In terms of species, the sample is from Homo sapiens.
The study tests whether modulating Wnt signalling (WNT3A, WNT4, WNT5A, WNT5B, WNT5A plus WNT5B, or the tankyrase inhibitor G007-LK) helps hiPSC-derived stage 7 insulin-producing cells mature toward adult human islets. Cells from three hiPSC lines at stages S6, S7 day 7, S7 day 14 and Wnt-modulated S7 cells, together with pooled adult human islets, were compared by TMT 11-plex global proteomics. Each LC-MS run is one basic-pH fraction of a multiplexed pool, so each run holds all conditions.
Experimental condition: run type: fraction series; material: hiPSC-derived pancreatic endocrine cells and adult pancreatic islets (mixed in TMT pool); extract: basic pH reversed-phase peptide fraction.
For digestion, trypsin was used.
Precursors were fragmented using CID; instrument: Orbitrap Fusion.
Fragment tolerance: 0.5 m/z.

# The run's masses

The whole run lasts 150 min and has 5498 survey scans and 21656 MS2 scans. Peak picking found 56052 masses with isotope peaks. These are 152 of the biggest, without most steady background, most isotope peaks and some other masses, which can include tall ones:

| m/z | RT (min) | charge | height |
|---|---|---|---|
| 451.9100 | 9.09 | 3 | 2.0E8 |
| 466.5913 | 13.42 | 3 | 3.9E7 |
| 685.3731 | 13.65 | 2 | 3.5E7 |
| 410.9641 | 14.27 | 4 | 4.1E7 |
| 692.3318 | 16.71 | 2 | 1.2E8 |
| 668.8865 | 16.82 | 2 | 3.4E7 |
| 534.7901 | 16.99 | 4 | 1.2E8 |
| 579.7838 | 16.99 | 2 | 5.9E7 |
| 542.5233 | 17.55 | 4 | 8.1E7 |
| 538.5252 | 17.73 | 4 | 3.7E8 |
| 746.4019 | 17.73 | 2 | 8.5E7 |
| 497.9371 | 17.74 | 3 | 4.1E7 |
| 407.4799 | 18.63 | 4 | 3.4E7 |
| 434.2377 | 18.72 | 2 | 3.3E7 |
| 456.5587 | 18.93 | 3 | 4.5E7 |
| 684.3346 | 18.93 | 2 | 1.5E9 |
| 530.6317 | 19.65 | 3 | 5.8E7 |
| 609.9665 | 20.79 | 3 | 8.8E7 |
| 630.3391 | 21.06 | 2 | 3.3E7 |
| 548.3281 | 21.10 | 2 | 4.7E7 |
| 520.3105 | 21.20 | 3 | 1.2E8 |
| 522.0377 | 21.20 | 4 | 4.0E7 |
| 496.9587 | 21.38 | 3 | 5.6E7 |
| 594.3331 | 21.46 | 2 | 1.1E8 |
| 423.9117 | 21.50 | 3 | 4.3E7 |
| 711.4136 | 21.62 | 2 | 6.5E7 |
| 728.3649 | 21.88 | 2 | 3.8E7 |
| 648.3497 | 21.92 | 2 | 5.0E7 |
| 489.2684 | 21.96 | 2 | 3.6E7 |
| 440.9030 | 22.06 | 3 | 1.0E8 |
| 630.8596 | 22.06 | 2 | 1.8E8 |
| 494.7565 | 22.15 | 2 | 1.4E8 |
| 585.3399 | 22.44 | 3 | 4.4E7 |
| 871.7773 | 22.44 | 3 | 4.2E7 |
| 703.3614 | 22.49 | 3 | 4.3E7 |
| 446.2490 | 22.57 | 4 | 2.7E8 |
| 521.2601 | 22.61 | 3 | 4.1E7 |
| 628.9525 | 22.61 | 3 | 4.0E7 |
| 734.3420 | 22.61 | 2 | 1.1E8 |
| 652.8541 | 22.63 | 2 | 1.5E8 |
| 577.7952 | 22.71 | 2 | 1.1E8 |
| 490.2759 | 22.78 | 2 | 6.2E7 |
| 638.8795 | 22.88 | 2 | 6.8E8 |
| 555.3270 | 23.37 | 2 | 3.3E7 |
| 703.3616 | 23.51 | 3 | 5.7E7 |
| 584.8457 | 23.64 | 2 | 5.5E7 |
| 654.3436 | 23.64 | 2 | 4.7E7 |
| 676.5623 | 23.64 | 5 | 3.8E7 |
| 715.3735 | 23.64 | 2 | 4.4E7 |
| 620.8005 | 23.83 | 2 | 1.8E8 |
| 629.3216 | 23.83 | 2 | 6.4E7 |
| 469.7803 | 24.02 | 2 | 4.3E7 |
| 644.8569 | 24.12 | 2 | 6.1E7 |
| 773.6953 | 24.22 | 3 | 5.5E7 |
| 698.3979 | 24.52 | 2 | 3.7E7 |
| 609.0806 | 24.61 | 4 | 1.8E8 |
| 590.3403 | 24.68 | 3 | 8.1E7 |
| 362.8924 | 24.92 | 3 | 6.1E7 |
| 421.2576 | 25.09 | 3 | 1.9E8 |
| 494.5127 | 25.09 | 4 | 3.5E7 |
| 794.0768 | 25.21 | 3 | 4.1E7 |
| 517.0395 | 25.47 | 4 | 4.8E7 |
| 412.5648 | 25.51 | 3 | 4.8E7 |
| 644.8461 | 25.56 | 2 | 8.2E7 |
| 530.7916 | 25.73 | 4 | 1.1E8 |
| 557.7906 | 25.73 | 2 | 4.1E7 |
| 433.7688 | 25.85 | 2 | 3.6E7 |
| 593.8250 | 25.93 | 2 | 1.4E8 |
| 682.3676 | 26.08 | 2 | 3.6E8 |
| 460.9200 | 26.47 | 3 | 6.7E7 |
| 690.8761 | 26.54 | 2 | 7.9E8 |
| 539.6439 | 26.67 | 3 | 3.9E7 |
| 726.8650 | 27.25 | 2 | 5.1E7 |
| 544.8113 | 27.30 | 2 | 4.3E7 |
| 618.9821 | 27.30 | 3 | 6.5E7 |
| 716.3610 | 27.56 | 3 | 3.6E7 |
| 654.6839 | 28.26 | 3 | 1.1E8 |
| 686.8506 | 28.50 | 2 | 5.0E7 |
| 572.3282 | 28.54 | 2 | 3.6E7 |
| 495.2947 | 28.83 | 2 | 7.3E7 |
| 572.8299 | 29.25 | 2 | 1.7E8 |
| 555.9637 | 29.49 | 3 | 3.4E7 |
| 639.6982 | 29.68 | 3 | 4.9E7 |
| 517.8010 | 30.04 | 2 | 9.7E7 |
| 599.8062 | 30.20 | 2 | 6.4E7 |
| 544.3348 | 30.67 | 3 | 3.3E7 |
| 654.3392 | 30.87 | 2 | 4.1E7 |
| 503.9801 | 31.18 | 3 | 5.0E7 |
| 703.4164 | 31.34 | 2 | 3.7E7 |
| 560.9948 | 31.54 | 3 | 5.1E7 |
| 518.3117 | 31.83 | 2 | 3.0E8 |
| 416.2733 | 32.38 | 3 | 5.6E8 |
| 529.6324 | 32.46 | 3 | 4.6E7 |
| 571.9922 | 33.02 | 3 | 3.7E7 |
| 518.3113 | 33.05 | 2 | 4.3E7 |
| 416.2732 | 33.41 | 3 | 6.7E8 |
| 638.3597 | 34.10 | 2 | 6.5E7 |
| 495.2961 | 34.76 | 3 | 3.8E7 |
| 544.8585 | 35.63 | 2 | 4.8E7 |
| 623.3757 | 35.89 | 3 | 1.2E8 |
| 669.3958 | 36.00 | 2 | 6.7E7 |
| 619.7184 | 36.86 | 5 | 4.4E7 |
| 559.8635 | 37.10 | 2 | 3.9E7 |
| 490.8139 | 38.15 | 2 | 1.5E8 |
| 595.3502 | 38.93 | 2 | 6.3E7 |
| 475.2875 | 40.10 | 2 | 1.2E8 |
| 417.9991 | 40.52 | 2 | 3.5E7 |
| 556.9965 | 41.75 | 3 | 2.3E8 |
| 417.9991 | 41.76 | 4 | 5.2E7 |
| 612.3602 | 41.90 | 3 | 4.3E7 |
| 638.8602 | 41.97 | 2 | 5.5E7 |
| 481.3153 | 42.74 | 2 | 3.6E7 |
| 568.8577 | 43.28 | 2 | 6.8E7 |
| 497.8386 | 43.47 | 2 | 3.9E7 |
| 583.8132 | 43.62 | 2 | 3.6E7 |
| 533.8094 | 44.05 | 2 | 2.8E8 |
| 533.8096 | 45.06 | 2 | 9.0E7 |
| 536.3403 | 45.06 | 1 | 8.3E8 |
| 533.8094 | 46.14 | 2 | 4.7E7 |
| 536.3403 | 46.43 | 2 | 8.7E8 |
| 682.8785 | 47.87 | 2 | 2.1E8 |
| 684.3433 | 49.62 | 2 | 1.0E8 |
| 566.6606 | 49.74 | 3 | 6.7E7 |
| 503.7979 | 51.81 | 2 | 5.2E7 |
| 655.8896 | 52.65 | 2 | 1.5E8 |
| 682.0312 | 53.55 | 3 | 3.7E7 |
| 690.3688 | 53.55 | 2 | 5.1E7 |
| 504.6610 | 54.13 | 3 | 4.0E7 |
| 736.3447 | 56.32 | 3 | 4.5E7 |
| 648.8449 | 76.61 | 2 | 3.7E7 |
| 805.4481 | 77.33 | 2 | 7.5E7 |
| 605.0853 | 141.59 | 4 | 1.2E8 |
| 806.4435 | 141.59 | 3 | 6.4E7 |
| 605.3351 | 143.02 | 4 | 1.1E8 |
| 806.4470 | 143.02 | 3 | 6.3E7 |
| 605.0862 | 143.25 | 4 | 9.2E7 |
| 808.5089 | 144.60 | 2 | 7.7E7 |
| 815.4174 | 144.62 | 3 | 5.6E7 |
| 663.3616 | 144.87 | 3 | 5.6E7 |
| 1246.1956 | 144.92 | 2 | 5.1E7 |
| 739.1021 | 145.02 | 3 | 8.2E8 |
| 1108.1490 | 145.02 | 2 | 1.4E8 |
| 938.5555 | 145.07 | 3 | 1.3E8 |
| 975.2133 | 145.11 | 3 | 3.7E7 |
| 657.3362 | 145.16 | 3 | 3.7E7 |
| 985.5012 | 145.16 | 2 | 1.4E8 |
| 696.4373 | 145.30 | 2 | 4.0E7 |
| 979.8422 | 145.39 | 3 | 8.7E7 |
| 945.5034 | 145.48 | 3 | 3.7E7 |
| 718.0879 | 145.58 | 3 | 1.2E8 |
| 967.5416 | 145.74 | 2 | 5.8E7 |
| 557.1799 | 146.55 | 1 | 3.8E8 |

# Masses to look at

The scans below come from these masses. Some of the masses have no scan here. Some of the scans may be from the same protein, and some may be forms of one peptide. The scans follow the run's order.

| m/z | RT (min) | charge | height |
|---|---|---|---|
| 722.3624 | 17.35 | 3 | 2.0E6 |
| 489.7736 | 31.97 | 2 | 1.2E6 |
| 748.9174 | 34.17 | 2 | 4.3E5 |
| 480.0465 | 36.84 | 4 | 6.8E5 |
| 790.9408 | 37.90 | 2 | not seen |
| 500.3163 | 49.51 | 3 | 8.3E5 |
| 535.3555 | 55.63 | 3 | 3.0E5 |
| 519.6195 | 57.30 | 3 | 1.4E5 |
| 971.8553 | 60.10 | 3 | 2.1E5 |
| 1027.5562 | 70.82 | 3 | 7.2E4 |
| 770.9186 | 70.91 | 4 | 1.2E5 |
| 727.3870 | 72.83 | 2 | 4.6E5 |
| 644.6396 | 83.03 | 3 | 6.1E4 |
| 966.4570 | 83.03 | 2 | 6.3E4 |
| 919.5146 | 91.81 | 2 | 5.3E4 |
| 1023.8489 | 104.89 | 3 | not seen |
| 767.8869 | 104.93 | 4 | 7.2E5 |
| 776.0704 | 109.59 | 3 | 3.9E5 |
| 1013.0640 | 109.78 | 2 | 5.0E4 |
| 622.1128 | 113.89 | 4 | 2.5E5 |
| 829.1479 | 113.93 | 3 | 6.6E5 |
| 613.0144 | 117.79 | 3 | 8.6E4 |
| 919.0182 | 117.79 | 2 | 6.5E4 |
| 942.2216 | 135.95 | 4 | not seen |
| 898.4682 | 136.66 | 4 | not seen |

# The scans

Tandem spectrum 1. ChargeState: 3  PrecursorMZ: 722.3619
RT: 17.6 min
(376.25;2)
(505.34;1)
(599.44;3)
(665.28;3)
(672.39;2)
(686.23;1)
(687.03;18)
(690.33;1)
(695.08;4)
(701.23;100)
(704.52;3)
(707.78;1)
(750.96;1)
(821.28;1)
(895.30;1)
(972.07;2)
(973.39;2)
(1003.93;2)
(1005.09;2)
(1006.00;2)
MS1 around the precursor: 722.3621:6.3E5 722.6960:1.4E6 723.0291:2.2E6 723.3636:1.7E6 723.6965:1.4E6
Possible identities:
- [+229.1629]-TERPSGPGGEM[+15.9949]GVC[+57.0215]EK[+229.1629] - 0.90
Fragment assignments: y1+ 376.25 | y3+ 665.28 | b12++ 701.23

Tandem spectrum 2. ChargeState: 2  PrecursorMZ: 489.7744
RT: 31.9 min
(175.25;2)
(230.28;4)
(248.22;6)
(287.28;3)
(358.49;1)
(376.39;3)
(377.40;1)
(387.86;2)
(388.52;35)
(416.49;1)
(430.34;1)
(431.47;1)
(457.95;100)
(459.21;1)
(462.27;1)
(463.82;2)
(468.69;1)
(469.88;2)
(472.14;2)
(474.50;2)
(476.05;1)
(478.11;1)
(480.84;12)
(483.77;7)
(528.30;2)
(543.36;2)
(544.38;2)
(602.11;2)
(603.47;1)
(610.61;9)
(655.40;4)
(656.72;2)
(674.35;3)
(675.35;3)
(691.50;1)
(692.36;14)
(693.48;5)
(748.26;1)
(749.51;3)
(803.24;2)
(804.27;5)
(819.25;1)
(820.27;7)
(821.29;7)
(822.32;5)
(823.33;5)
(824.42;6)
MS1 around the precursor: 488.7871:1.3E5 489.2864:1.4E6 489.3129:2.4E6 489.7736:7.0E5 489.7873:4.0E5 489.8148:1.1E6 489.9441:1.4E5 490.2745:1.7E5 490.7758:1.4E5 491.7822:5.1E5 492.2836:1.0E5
Possible identities: no peptide assigned

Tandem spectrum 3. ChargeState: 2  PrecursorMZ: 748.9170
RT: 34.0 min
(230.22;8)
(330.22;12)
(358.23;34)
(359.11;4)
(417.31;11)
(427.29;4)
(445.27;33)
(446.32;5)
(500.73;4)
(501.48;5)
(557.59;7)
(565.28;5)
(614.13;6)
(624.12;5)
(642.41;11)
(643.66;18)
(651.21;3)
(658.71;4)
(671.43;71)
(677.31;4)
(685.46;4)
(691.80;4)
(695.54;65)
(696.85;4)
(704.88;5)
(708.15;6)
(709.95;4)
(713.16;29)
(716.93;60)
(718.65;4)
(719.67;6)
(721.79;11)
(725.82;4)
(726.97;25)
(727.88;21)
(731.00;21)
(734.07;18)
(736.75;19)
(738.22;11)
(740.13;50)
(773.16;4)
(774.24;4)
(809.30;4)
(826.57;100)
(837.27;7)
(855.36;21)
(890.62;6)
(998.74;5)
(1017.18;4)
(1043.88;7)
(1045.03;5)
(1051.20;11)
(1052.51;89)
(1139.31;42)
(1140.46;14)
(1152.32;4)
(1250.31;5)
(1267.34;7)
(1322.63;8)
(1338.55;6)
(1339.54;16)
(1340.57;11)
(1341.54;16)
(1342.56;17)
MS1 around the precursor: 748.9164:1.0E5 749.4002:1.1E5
Possible identities:
- [+229.1629]-QSPEPSPVTLGR - 0.99
Fragment assignments: a1+ 330.22 | b1+ 358.23 | b1+ isotope 359.11 | a2+ 417.31 | b2-H2O+ 427.29 | b2+ 445.27 | y6+ 642.41 | b4+ 671.43 | prec-H2O++ 740.13 | y8-NH3+ 809.30 | y8+ 826.57 | b6-H2O+ 837.27 | b6+ 855.36 | y10+ 1052.51 | y11+ 1139.31 | y11+ isotope 1140.46 | b11+ 1322.63

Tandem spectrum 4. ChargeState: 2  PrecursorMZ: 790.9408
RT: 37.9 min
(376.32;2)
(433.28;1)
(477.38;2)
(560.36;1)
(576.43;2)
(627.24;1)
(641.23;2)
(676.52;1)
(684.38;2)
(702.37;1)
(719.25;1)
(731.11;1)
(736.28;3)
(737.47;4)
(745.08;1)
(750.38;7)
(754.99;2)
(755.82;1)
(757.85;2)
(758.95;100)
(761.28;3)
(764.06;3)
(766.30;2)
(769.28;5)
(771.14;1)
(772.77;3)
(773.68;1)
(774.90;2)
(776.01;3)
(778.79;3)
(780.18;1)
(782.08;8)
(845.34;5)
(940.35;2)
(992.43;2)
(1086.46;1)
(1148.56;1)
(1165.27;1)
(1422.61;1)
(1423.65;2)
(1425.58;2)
Possible identities:
- [+229.1629]-SNEM[+15.9949]ITNLGK[+229.1629] - 0.70
- [+229.1629]-QC[+57.0215]ARFQQGK[+229.1629] - 0.10
- something else - 0.20
Fragment assignments (first sequence): y5+ 761.28 | prec-H2O++ 782.08

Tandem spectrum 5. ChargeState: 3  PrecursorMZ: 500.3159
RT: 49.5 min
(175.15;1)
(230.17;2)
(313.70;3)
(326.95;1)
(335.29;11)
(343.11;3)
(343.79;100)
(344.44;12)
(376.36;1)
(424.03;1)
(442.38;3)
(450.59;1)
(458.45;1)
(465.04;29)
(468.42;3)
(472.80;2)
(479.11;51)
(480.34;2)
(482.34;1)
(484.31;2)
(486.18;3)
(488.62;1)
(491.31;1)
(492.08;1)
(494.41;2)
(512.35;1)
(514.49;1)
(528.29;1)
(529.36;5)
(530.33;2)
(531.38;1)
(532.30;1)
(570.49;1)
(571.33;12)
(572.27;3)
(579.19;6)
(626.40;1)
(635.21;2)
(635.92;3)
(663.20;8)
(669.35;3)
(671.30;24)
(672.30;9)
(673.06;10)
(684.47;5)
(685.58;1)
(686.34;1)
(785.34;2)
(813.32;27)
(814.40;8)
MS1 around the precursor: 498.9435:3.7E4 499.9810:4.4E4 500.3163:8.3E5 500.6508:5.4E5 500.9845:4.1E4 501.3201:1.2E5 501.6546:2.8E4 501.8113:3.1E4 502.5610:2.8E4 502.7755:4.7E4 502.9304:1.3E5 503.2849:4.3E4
Possible identities:
- [+229.1629]-LVEIEPGK[+229.1629]R - 0.99
Fragment assignments: y4++ 343.79 | b2+ 442.38 | y6++ 465.04 | prec-H2O+++ 494.41 | y7++ 529.36 | b3+ 571.33 | b8++ 663.20 | y4-NH3+ 669.35 | b4+ 684.47 | b4+ isotope 685.58 | b5+ 813.32 | b5+ isotope 814.40

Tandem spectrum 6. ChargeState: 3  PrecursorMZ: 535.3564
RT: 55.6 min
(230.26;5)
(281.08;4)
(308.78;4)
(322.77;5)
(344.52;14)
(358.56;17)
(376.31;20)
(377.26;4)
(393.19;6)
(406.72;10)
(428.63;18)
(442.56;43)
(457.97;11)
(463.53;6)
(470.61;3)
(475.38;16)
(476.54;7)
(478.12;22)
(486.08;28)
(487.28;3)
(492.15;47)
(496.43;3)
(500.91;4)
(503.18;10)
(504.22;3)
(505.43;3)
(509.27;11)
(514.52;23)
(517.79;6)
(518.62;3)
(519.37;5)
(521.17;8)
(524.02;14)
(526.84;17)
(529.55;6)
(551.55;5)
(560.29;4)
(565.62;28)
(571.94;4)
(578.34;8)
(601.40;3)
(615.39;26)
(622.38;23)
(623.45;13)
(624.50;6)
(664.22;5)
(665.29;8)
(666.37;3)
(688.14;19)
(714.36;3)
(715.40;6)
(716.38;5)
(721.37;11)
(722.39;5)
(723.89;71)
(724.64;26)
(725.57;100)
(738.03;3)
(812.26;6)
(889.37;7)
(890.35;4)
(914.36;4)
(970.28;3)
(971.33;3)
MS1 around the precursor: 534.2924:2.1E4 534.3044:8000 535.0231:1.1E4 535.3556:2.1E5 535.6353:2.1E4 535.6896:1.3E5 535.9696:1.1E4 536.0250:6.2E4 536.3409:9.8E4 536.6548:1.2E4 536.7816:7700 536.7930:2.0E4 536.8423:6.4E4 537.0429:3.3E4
Possible identities:
- [+229.1629]-GK[+229.1629]APAVFVK[+229.1629] - 0.99
Fragment assignments: b3++ 358.56 | y1+ 376.31 | y1+ isotope 377.26 | b4++ 406.72 | b5++ 442.56 | y2+ 475.38 | y2+ isotope 476.54 | b6++ 492.15 | b7++ 565.62 | b8++ 615.39 | y3+ 622.38 | b3+ 715.40 | y4+ 721.37 | y4+ isotope 722.39

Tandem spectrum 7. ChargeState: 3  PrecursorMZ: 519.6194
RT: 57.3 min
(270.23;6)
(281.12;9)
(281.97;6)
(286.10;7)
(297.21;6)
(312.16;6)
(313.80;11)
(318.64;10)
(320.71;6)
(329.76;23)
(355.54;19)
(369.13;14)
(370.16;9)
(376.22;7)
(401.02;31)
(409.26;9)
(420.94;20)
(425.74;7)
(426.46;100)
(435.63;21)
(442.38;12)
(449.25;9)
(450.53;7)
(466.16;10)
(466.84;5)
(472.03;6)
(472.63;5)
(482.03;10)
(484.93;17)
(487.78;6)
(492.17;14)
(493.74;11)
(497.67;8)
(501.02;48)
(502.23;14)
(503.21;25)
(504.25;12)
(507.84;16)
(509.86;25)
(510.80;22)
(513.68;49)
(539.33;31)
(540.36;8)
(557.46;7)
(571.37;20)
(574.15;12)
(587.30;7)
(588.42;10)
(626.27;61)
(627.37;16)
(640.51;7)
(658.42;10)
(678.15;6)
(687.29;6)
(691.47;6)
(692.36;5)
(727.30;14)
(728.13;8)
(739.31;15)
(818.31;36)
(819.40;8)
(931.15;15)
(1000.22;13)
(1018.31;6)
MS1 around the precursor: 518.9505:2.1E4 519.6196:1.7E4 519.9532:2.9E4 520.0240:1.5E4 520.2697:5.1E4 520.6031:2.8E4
Possible identities:
- [+229.1629]-VLESC[+57.0215]LSLGGHR - 0.99
Fragment assignments: y5++ 270.23 | y2+ 312.16 | y6++ 313.80 | y9+++ or b4++ 329.76 | y3+ 369.13 | y4+ 426.46 | b2+ 442.38 | b6++ 466.16 | y9++ 493.74 | b7-H2O++ 501.02 | b7++ 509.86 | prec-H2O+++ 513.68 | y5+ 539.33 | y5+ isotope 540.36 | b3+ 571.37 | y6+ 626.27 | y6+ isotope 627.37 | b4+ 658.42 | y7+ 739.31 | b5+ 818.31 | b5+ isotope 819.40 | b7+ 1018.31

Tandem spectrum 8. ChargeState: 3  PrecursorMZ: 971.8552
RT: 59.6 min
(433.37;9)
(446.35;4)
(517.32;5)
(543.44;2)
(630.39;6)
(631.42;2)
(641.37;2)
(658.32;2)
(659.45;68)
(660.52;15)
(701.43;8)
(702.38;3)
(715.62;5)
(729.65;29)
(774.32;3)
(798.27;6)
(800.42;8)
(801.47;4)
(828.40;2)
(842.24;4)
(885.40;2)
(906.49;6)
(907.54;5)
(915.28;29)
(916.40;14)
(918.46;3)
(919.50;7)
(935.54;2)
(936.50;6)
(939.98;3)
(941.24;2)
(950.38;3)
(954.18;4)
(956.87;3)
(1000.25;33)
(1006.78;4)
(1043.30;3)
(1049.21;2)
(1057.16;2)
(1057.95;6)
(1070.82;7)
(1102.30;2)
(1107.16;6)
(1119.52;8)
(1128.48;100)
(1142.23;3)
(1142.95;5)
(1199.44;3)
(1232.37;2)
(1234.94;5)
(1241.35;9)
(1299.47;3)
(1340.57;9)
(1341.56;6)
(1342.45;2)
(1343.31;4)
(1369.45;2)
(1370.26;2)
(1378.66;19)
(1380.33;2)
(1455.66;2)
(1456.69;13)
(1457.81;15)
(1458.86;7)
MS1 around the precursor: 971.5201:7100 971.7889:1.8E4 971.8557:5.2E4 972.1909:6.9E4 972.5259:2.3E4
Possible identities:
- [+229.1629]-SEALAVDGAGK[+229.1629]PGAEEAQDPEGK[+229.1629] - 0.99
Fragment assignments: y2+ 433.37 | b2+ 446.35 | b3+ 517.32 | b4+ 630.39 | b4+ isotope 631.42 | y4+ 659.45 | y4+ isotope 660.52 | b5+ 701.43 | b5+ isotope 702.38 | b11++ 729.65 | y5+ 774.32 | b6+ 800.42 | b6+ isotope 801.47 | b15++ 906.49 | y16++ 1000.25 | b17++ 1006.78 | y18++ 1107.16 | b19-H2O++ or b19-NH3++ 1119.52 | b19++ 1128.48 | b21++ 1241.35 | y12+ 1456.69 | b11+ 1457.81 | b11+ isotope 1458.86

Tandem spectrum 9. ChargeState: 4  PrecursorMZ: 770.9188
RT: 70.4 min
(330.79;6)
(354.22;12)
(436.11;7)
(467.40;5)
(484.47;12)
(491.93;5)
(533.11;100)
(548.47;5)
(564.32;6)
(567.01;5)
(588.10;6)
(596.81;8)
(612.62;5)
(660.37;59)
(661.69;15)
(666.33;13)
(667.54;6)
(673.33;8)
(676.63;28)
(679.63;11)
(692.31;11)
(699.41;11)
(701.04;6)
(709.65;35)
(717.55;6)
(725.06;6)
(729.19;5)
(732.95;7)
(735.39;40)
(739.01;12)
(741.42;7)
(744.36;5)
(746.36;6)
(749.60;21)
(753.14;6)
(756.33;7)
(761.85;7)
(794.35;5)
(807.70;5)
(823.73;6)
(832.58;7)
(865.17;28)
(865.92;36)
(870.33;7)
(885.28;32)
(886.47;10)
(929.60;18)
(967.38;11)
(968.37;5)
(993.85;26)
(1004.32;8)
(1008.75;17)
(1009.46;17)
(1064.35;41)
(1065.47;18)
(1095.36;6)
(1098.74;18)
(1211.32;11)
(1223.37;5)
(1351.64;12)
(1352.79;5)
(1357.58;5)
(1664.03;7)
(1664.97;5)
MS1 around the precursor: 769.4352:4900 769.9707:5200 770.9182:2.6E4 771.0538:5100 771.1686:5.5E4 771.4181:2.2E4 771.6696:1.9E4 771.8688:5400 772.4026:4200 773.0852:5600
Possible identities:
- [+42.0106]-M[+15.9949]LK[+229.1629]PQPLQQPSQPQQPPPTQQAVAR - 0.99
Fragment assignments: b3++ 330.79 | y9++ 484.47 | b6++ 491.93 | y10++ 533.11 | b7++ 548.47 | y11++ 596.81 | b3+ 660.37 | b9++ 676.63 | y13++ 709.65 | b10++ 725.06 | y7-NH3+ 756.33 | b12++ 832.58 | y16++ 865.92 | y8+ 870.33 | b5+ 885.28 | b5+ isotope 886.47 | y17++ 929.60 | y9+ 967.38 | y9+ isotope 968.37 | y18++ 993.85 | b15++ 1008.75 | y10+ 1064.35 | y10+ isotope 1065.47 | b7+ 1095.36 | y20++ 1098.74 | y22++ 1211.32 | b8+ 1223.37 | b9+ 1351.64 | b9+ isotope 1352.79

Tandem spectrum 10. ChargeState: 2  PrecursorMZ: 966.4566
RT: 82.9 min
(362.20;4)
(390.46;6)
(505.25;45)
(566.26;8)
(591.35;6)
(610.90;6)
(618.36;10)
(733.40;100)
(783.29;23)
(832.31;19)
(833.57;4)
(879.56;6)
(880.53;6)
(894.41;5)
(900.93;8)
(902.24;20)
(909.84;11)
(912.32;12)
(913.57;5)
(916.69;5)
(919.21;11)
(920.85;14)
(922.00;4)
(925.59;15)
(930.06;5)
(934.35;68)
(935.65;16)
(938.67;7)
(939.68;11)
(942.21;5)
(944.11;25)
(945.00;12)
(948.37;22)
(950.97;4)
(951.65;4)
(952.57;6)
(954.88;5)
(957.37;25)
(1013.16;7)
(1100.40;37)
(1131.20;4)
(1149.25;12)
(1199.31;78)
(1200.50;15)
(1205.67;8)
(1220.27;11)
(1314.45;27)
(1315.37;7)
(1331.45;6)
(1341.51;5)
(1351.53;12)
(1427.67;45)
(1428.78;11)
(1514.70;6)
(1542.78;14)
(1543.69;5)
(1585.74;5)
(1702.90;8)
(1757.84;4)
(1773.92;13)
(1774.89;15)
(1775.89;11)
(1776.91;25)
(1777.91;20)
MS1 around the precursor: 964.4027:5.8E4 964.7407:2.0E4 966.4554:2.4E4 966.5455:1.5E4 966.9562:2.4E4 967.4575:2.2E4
Possible identities:
- [+229.1629]-C[+57.0215]DIDVSTEAMYAATR - 0.99
Fragment assignments: a1+ 362.20 | b2+ 505.25 | y11-H2O++ 591.35 | b3+ 618.36 | b4+ 733.40 | y7+ 783.29 | b5+ 832.31 | y8-H2O+ 894.41 | y8+ 912.32 | b6+ 919.21 | prec-H2O++ 957.37 | y10+ 1100.40 | b8+ 1149.25 | y11+ 1199.31 | y11+ isotope 1200.50 | b9+ 1220.27 | y12+ 1314.45 | y12+ isotope 1315.37 | b10+ 1351.53 | y13+ 1427.67 | y13+ isotope 1428.78 | b11+ 1514.70 | y14+ 1542.78 | y14+ isotope 1543.69 | b12+ 1585.74 | b14+ 1757.84

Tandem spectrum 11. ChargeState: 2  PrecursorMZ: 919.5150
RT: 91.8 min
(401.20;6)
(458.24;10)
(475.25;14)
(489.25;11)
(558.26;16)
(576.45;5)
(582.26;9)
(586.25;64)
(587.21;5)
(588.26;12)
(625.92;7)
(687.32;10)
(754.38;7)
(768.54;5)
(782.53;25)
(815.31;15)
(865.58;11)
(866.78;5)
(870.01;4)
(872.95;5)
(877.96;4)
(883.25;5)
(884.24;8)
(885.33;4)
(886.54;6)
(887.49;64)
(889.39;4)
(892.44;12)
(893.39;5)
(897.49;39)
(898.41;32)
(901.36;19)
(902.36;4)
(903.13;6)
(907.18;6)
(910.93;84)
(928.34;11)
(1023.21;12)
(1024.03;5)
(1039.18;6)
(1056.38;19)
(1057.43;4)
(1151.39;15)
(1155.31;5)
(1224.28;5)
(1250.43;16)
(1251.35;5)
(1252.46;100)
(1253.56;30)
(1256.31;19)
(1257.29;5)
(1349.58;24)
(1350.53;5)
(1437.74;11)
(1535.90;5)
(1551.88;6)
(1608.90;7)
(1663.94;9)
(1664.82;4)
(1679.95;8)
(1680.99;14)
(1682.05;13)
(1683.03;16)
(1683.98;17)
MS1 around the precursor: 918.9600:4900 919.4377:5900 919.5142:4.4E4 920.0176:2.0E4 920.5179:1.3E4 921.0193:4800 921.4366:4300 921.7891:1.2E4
Possible identities:
- [+229.1629]-GNGQPVQLQVVWQR - 0.99
Fragment assignments: b2+ 401.20 | b3+ 458.24 | y3+ 489.25 | a4+ 558.26 | b4+ 586.25 | b4+ isotope 587.21 | y4+ 588.26 | y5+ 687.32 | a6+ 754.38 | b6+ 782.53 | y6+ 815.31 | b7-H2O+ 892.44 | y7+ 928.34 | b8+ 1023.21 | b8+ isotope 1024.03 | y8+ 1056.38 | y8+ isotope 1057.43 | b9+ 1151.39 | y9+ 1155.31 | b10+ 1250.43 | b10+ isotope 1251.35 | y10+ 1252.46 | y10+ isotope 1253.56 | b11+ 1349.58 | b11+ isotope 1350.53 | y12+ 1437.74 | b12+ 1535.90 | y13+ 1551.88 | b13+ 1663.94 | b13+ isotope 1664.82

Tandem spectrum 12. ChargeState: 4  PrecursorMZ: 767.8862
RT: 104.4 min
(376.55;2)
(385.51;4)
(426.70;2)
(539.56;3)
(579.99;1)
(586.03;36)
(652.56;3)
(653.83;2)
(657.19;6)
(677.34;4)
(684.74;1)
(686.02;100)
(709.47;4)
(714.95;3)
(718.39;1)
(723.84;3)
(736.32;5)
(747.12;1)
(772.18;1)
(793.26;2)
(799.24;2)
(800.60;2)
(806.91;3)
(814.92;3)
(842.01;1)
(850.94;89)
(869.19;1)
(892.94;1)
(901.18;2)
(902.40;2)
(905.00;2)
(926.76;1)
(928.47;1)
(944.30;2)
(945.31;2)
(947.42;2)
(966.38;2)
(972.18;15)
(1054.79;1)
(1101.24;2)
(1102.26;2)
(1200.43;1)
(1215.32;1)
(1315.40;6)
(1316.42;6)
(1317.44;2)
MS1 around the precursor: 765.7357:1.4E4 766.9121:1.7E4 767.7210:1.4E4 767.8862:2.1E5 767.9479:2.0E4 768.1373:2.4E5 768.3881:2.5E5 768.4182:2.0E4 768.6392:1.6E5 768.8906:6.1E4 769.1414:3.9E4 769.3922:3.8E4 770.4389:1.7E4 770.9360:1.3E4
Possible identities:
- [+229.1629]-YYSEEAEVDLRDPGRDYELYK[+229.1629] - 0.90
Fragment assignments: b10++ 714.95 | b5+ 901.18 | b6+ 972.18 | b7+ 1101.24 | b9+ 1315.40

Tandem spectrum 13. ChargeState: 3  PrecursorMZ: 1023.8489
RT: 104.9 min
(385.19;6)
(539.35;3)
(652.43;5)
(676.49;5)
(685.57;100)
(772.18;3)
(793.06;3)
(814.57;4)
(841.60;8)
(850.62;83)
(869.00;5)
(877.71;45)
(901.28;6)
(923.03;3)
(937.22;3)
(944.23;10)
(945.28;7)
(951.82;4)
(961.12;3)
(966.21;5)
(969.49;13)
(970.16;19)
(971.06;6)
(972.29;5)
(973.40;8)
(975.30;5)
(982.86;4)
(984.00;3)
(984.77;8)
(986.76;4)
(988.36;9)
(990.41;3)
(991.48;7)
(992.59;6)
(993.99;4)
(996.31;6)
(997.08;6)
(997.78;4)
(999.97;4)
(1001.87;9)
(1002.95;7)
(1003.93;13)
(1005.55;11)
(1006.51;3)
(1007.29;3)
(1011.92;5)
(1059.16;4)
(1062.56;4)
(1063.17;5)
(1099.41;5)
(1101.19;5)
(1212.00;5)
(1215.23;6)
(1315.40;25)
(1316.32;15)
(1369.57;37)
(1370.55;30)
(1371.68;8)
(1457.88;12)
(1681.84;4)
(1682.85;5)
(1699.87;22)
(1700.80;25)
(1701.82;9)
Possible identities:
- [+229.1629]-YYSEEAEVDLRDPGRDYELYK[+229.1629] isolated at M+1 - 0.99
Fragment assignments: y2+ 539.35 | y3+ 652.43 | y9++ 685.57 | b4+ 772.18 | b12++ 850.62 | y12++ 877.71 | b5+ 901.28 | y5+ or a6+ 944.23 | b15++ 1005.55 | b7+ 1101.19 | b9+ 1315.40 | b9+ isotope 1316.32 | y9+ 1369.57 | y9+ isotope 1370.55 | b12+ 1699.87 | b12+ isotope 1700.80

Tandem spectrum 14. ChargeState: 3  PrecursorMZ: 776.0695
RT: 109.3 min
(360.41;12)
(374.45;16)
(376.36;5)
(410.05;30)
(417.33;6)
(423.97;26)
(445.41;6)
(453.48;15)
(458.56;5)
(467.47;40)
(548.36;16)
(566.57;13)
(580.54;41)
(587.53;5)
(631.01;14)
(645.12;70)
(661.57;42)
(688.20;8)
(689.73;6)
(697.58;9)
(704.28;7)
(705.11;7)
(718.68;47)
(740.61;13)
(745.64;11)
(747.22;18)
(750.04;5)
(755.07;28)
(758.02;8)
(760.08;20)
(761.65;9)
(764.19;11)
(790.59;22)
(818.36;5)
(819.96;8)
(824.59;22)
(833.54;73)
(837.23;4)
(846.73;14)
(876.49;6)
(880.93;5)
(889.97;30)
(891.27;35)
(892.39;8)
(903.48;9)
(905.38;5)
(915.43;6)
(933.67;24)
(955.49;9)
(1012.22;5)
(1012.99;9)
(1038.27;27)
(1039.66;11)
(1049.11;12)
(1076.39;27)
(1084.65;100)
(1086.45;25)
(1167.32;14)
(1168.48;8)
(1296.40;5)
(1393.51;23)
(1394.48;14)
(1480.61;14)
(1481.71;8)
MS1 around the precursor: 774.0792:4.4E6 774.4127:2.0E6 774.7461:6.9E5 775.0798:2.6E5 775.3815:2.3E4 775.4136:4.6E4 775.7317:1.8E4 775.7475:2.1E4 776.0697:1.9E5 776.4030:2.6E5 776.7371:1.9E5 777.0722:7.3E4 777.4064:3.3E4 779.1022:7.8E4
Possible identities:
- [+229.1629]-K[+229.1629]C[+57.0215]VSPEEFTEIMNQR - 0.99
Fragment assignments: b2++ 374.45 | y3+ 417.33 | b3++ 423.97 | b4++ 467.47 | y4+ 548.36 | b6++ 580.54 | b1+ 587.53 | b7++ 645.12 | y5+ 661.57 | y11++ 697.58 | b8++ 718.68 | b9-H2O++ 760.08 | y13++ or y6+ 790.59 | b10-H2O++ 824.59 | b10++ 833.54 | b3+ 846.73 | b11-H2O++ 880.93 | b11++ 889.97 | y7+ 891.27 | y7+ isotope 892.39 | b4-H2O+ 915.43 | b4+ 933.67 | b12++ 955.49 | b13++ 1012.99 | y8+ 1038.27 | b14++ 1076.39 | y9+ 1167.32 | y9+ isotope 1168.48 | y10+ 1296.40 | y11+ 1393.51 | y11+ isotope 1394.48 | y12+ 1480.61 | y12+ isotope 1481.71

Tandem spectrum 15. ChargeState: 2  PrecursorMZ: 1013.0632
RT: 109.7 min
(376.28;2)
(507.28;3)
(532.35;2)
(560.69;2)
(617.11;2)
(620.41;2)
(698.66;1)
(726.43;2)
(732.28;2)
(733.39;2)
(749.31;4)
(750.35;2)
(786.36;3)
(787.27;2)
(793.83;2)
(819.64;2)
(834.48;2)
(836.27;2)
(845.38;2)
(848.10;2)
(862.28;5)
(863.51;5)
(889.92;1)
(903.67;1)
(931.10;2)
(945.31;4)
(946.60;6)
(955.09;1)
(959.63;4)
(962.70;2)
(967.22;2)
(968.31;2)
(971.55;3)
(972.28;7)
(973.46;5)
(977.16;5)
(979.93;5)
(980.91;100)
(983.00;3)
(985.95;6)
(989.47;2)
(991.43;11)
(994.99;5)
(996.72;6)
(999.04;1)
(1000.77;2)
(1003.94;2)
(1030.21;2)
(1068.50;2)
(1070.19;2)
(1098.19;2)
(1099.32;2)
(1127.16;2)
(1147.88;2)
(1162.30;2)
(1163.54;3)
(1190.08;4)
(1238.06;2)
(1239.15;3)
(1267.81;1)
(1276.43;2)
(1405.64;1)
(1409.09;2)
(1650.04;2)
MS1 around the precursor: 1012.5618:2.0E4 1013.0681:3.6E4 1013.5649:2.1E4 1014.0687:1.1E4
Possible identities: none found

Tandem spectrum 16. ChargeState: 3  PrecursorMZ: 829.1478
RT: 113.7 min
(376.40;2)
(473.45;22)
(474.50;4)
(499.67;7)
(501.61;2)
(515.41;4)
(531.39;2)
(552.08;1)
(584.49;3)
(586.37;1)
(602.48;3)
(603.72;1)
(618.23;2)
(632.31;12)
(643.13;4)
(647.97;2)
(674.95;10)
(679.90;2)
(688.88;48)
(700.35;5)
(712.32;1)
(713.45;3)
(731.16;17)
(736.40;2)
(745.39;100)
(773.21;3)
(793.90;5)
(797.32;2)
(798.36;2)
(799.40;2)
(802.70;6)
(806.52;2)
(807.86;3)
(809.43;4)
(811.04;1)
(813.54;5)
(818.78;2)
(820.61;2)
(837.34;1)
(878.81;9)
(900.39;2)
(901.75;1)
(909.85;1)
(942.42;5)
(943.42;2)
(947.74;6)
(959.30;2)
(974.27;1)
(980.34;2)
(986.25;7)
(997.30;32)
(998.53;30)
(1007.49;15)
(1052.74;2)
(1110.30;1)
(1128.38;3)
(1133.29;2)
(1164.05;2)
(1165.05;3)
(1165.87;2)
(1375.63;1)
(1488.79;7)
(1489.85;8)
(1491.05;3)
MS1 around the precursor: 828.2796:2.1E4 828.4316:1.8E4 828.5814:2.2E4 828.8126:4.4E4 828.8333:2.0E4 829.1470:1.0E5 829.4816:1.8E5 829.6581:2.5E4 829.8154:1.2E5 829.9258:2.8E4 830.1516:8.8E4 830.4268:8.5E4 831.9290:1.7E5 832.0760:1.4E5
Possible identities:
- [+229.1629]-GLDK[+229.1629]ETC[+57.0215]LIPAVQEPK[+229.1629] - 0.99
Fragment assignments: y1+ 376.40 | y2+ 473.45 | y2+ isotope 474.50 | b5++ 501.61 | b3+ 515.41 | y3-H2O+ 584.49 | y3+ 602.48 | b7++ 632.31 | b8++ 688.88 | y4-NH3+ 713.45 | b9++ 745.39 | y12++ 807.86 | b12++ 878.81 | b13++ 942.42 | y13++ 986.25 | y7+ 997.30 | b14++ 1007.49 | b9+ 1488.79 | b9+ isotope 1489.85

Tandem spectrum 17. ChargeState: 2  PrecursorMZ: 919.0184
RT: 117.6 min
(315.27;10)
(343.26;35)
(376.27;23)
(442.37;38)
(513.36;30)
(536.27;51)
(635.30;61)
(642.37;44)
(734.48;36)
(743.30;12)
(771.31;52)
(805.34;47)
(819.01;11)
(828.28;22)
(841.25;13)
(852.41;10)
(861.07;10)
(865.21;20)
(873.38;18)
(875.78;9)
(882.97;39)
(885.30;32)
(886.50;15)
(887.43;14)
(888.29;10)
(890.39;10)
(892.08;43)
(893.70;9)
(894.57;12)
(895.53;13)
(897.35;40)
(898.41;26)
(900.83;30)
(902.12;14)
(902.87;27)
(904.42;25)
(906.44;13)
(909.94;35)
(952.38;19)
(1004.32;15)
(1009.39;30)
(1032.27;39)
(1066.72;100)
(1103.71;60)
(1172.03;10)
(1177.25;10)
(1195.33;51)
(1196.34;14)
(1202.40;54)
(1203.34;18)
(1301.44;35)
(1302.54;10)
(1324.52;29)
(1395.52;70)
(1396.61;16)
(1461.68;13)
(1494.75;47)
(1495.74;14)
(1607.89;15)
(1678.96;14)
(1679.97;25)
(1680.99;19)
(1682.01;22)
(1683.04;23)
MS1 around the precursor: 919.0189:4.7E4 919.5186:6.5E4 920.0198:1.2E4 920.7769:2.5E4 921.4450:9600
Possible identities:
- [+229.1629]-LVAEEGGFAVVC[+57.0215]K[+229.1629] - 0.99
Fragment assignments: a1+ 315.27 | b1+ 343.26 | y1+ 376.27 | b2+ 442.37 | b3+ 513.36 | y2+ 536.27 | y3+ 635.30 | b4+ 642.37 | y4+ 734.48 | a5+ 743.30 | b5+ 771.31 | y5+ 805.34 | b6+ 828.28 | b7+ 885.30 | b7+ isotope 886.50 | prec-H2O++ 909.94 | y6+ 952.38 | y7+ 1009.39 | b8+ 1032.27 | y8+ 1066.72 | b9+ 1103.71 | y9+ 1195.33 | y9+ isotope 1196.34 | b10+ 1202.40 | b10+ isotope 1203.34 | b11+ 1301.44 | b11+ isotope 1302.54 | y10+ 1324.52 | y11+ 1395.52 | y11+ isotope 1396.61 | b12+ 1461.68 | y12+ 1494.75 | y12+ isotope 1495.74

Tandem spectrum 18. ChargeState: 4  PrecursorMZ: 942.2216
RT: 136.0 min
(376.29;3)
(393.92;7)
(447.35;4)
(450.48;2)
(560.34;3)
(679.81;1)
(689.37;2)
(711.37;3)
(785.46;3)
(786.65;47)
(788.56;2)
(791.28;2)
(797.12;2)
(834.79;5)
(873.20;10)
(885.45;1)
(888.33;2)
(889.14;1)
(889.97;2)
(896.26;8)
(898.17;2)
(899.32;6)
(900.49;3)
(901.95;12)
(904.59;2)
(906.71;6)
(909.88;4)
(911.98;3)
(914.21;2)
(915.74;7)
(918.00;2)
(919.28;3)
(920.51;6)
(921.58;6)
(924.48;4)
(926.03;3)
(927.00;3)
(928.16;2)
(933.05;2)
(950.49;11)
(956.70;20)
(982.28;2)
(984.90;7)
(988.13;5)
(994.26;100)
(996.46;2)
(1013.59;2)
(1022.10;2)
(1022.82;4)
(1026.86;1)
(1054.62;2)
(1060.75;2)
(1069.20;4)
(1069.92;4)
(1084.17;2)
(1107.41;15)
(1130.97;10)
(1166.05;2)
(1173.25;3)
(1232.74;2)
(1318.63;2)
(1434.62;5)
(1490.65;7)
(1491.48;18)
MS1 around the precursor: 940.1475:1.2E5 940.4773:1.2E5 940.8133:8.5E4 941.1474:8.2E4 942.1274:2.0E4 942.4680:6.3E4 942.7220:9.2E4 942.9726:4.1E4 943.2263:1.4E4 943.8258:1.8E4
Possible identities:
- [+229.1629]-N[+0.9840]GDSHEDDEQSK[+229.1629]LEGSGSGLDSYLPELAK[+229.1629] - 0.20
- [+229.1629]-NGDSHEDDEQSK[+229.1629]LEGSGSGLDSYLPELAK[+229.1629] isolated at M+1 - 0.15
- something else - 0.65
Fragment assignments (first sequence): y1+ 376.29 | y5++ 393.92 | y2+ 447.35 | y3+ 560.34 | y5+ 786.65 | b21+++ 873.20 | y6+ 899.32 | y6+ isotope 900.49 | b23-H2O+++ 950.49 | b23+++ 956.70 | b24+++ 994.26 | b27+++ 1107.41 | b28+++ 1130.97 | b24++ 1490.65

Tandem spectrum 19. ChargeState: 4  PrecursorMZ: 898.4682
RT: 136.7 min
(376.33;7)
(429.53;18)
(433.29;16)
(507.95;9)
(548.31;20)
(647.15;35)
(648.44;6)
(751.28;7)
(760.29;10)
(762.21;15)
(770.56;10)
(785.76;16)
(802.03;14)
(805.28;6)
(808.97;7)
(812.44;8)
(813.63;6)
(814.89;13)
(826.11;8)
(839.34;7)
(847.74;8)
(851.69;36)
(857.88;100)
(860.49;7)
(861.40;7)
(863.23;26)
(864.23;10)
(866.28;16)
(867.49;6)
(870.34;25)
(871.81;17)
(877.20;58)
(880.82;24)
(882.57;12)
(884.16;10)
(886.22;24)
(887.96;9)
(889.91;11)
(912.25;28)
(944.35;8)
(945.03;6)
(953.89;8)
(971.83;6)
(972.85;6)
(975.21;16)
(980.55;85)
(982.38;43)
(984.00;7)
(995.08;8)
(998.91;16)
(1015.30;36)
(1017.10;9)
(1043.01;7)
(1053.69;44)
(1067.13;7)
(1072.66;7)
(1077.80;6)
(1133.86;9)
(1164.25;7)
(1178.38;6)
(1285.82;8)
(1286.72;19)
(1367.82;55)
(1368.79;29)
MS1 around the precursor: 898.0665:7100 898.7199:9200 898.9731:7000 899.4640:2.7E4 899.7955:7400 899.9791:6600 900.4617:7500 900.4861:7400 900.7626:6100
Possible identities:
- [+229.1629]-GTHM[+15.9949]ENVYDFYK[+229.1629]PNLASEYPIVDGK[+229.1629] - 0.99
Fragment assignments: y1+ 376.33 | y6++ 429.53 | y2+ 433.29 | b7++ 507.95 | y3+ 548.31 | y4+ or b9++ 647.15 | y5+ 760.29 | b15+++ 762.21 | b11++ 802.03 | b17+++ 814.89 | b18+++ 857.88 | b19+++ 912.25 | b12++ 980.55 | b21+++ 982.38 | y14++ 995.08 | b22+++ 1015.30 | b23+++ 1053.69 | b16++ 1178.38 | b19++ 1367.82

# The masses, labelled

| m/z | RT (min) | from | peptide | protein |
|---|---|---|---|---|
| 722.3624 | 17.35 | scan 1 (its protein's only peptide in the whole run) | [+229.1629]-TERPSGPGGEM[+15.9949]GVC[+57.0215]EK[+229.1629] | TRIM27 (rests on one peptide) |
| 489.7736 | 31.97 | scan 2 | unknown | - |
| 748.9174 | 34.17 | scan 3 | [+229.1629]-QSPEPSPVTLGR | BAZ1A |
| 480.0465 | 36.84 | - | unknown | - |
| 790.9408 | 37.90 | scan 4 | [+229.1629]-SNEM[+15.9949]ITNLGK[+229.1629] (uncertain) | TRMT1L, if the peptide is right |
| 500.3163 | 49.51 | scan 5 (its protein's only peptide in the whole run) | [+229.1629]-LVEIEPGK[+229.1629]R | RAB39B (rests on one peptide) |
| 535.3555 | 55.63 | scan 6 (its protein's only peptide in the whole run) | [+229.1629]-GK[+229.1629]APAVFVK[+229.1629] | LPL (rests on one peptide) |
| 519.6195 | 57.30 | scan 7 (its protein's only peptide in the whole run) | [+229.1629]-VLESC[+57.0215]LSLGGHR | WDR91 (rests on one peptide) |
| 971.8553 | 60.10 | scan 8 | [+229.1629]-SEALAVDGAGK[+229.1629]PGAEEAQDPEGK[+229.1629] | CHGA |
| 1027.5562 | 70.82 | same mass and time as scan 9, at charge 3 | [+42.0106]-M[+15.9949]LK[+229.1629]PQPLQQPSQPQQPPPTQQAVAR | ATXN2L |
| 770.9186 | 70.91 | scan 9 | [+42.0106]-M[+15.9949]LK[+229.1629]PQPLQQPSQPQQPPPTQQAVAR | ATXN2L |
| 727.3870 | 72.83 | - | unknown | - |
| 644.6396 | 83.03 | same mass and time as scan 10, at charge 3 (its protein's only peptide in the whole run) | [+229.1629]-C[+57.0215]DIDVSTEAMYAATR | QRSL1 (rests on one peptide) |
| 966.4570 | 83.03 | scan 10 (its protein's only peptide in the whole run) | [+229.1629]-C[+57.0215]DIDVSTEAMYAATR | QRSL1 (rests on one peptide) |
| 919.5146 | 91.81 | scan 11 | [+229.1629]-GNGQPVQLQVVWQR | EXOSC10 |
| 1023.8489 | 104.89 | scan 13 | [+229.1629]-YYSEEAEVDLRDPGRDYELYK[+229.1629] isolated at M+1 | THOC5 |
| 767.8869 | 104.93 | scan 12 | [+229.1629]-YYSEEAEVDLRDPGRDYELYK[+229.1629] | THOC5 |
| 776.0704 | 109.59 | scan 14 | [+229.1629]-K[+229.1629]C[+57.0215]VSPEEFTEIMNQR | HMGCS2 |
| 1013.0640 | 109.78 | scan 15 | unknown | - |
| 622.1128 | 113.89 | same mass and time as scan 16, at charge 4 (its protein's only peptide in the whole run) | [+229.1629]-GLDK[+229.1629]ETC[+57.0215]LIPAVQEPK[+229.1629] | UBE4A (rests on one peptide) |
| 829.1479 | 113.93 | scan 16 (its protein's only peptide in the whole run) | [+229.1629]-GLDK[+229.1629]ETC[+57.0215]LIPAVQEPK[+229.1629] | UBE4A (rests on one peptide) |
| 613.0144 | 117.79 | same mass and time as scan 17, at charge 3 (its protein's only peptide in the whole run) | [+229.1629]-LVAEEGGFAVVC[+57.0215]K[+229.1629] | KDM5B (rests on one peptide) |
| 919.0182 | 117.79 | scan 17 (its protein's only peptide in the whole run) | [+229.1629]-LVAEEGGFAVVC[+57.0215]K[+229.1629] | KDM5B (rests on one peptide) |
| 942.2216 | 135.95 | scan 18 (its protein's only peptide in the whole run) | [+229.1629]-N[+0.9840]GDSHEDDEQSK[+229.1629]LEGSGSGLDSYLPELAK[+229.1629] (only a guess) | DOCK9, if the peptide is right (rests on one peptide) |
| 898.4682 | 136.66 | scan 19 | [+229.1629]-GTHM[+15.9949]ENVYDFYK[+229.1629]PNLASEYPIVDGK[+229.1629] | HMGCS2 |

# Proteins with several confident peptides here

- Scans 14 and 19: 2 peptides of Hydroxymethylglutaryl-CoA synthase, mitochondrial (HMGCS2, P54868). These scans cover residues 232-256 and 453-467 of its 508 residues.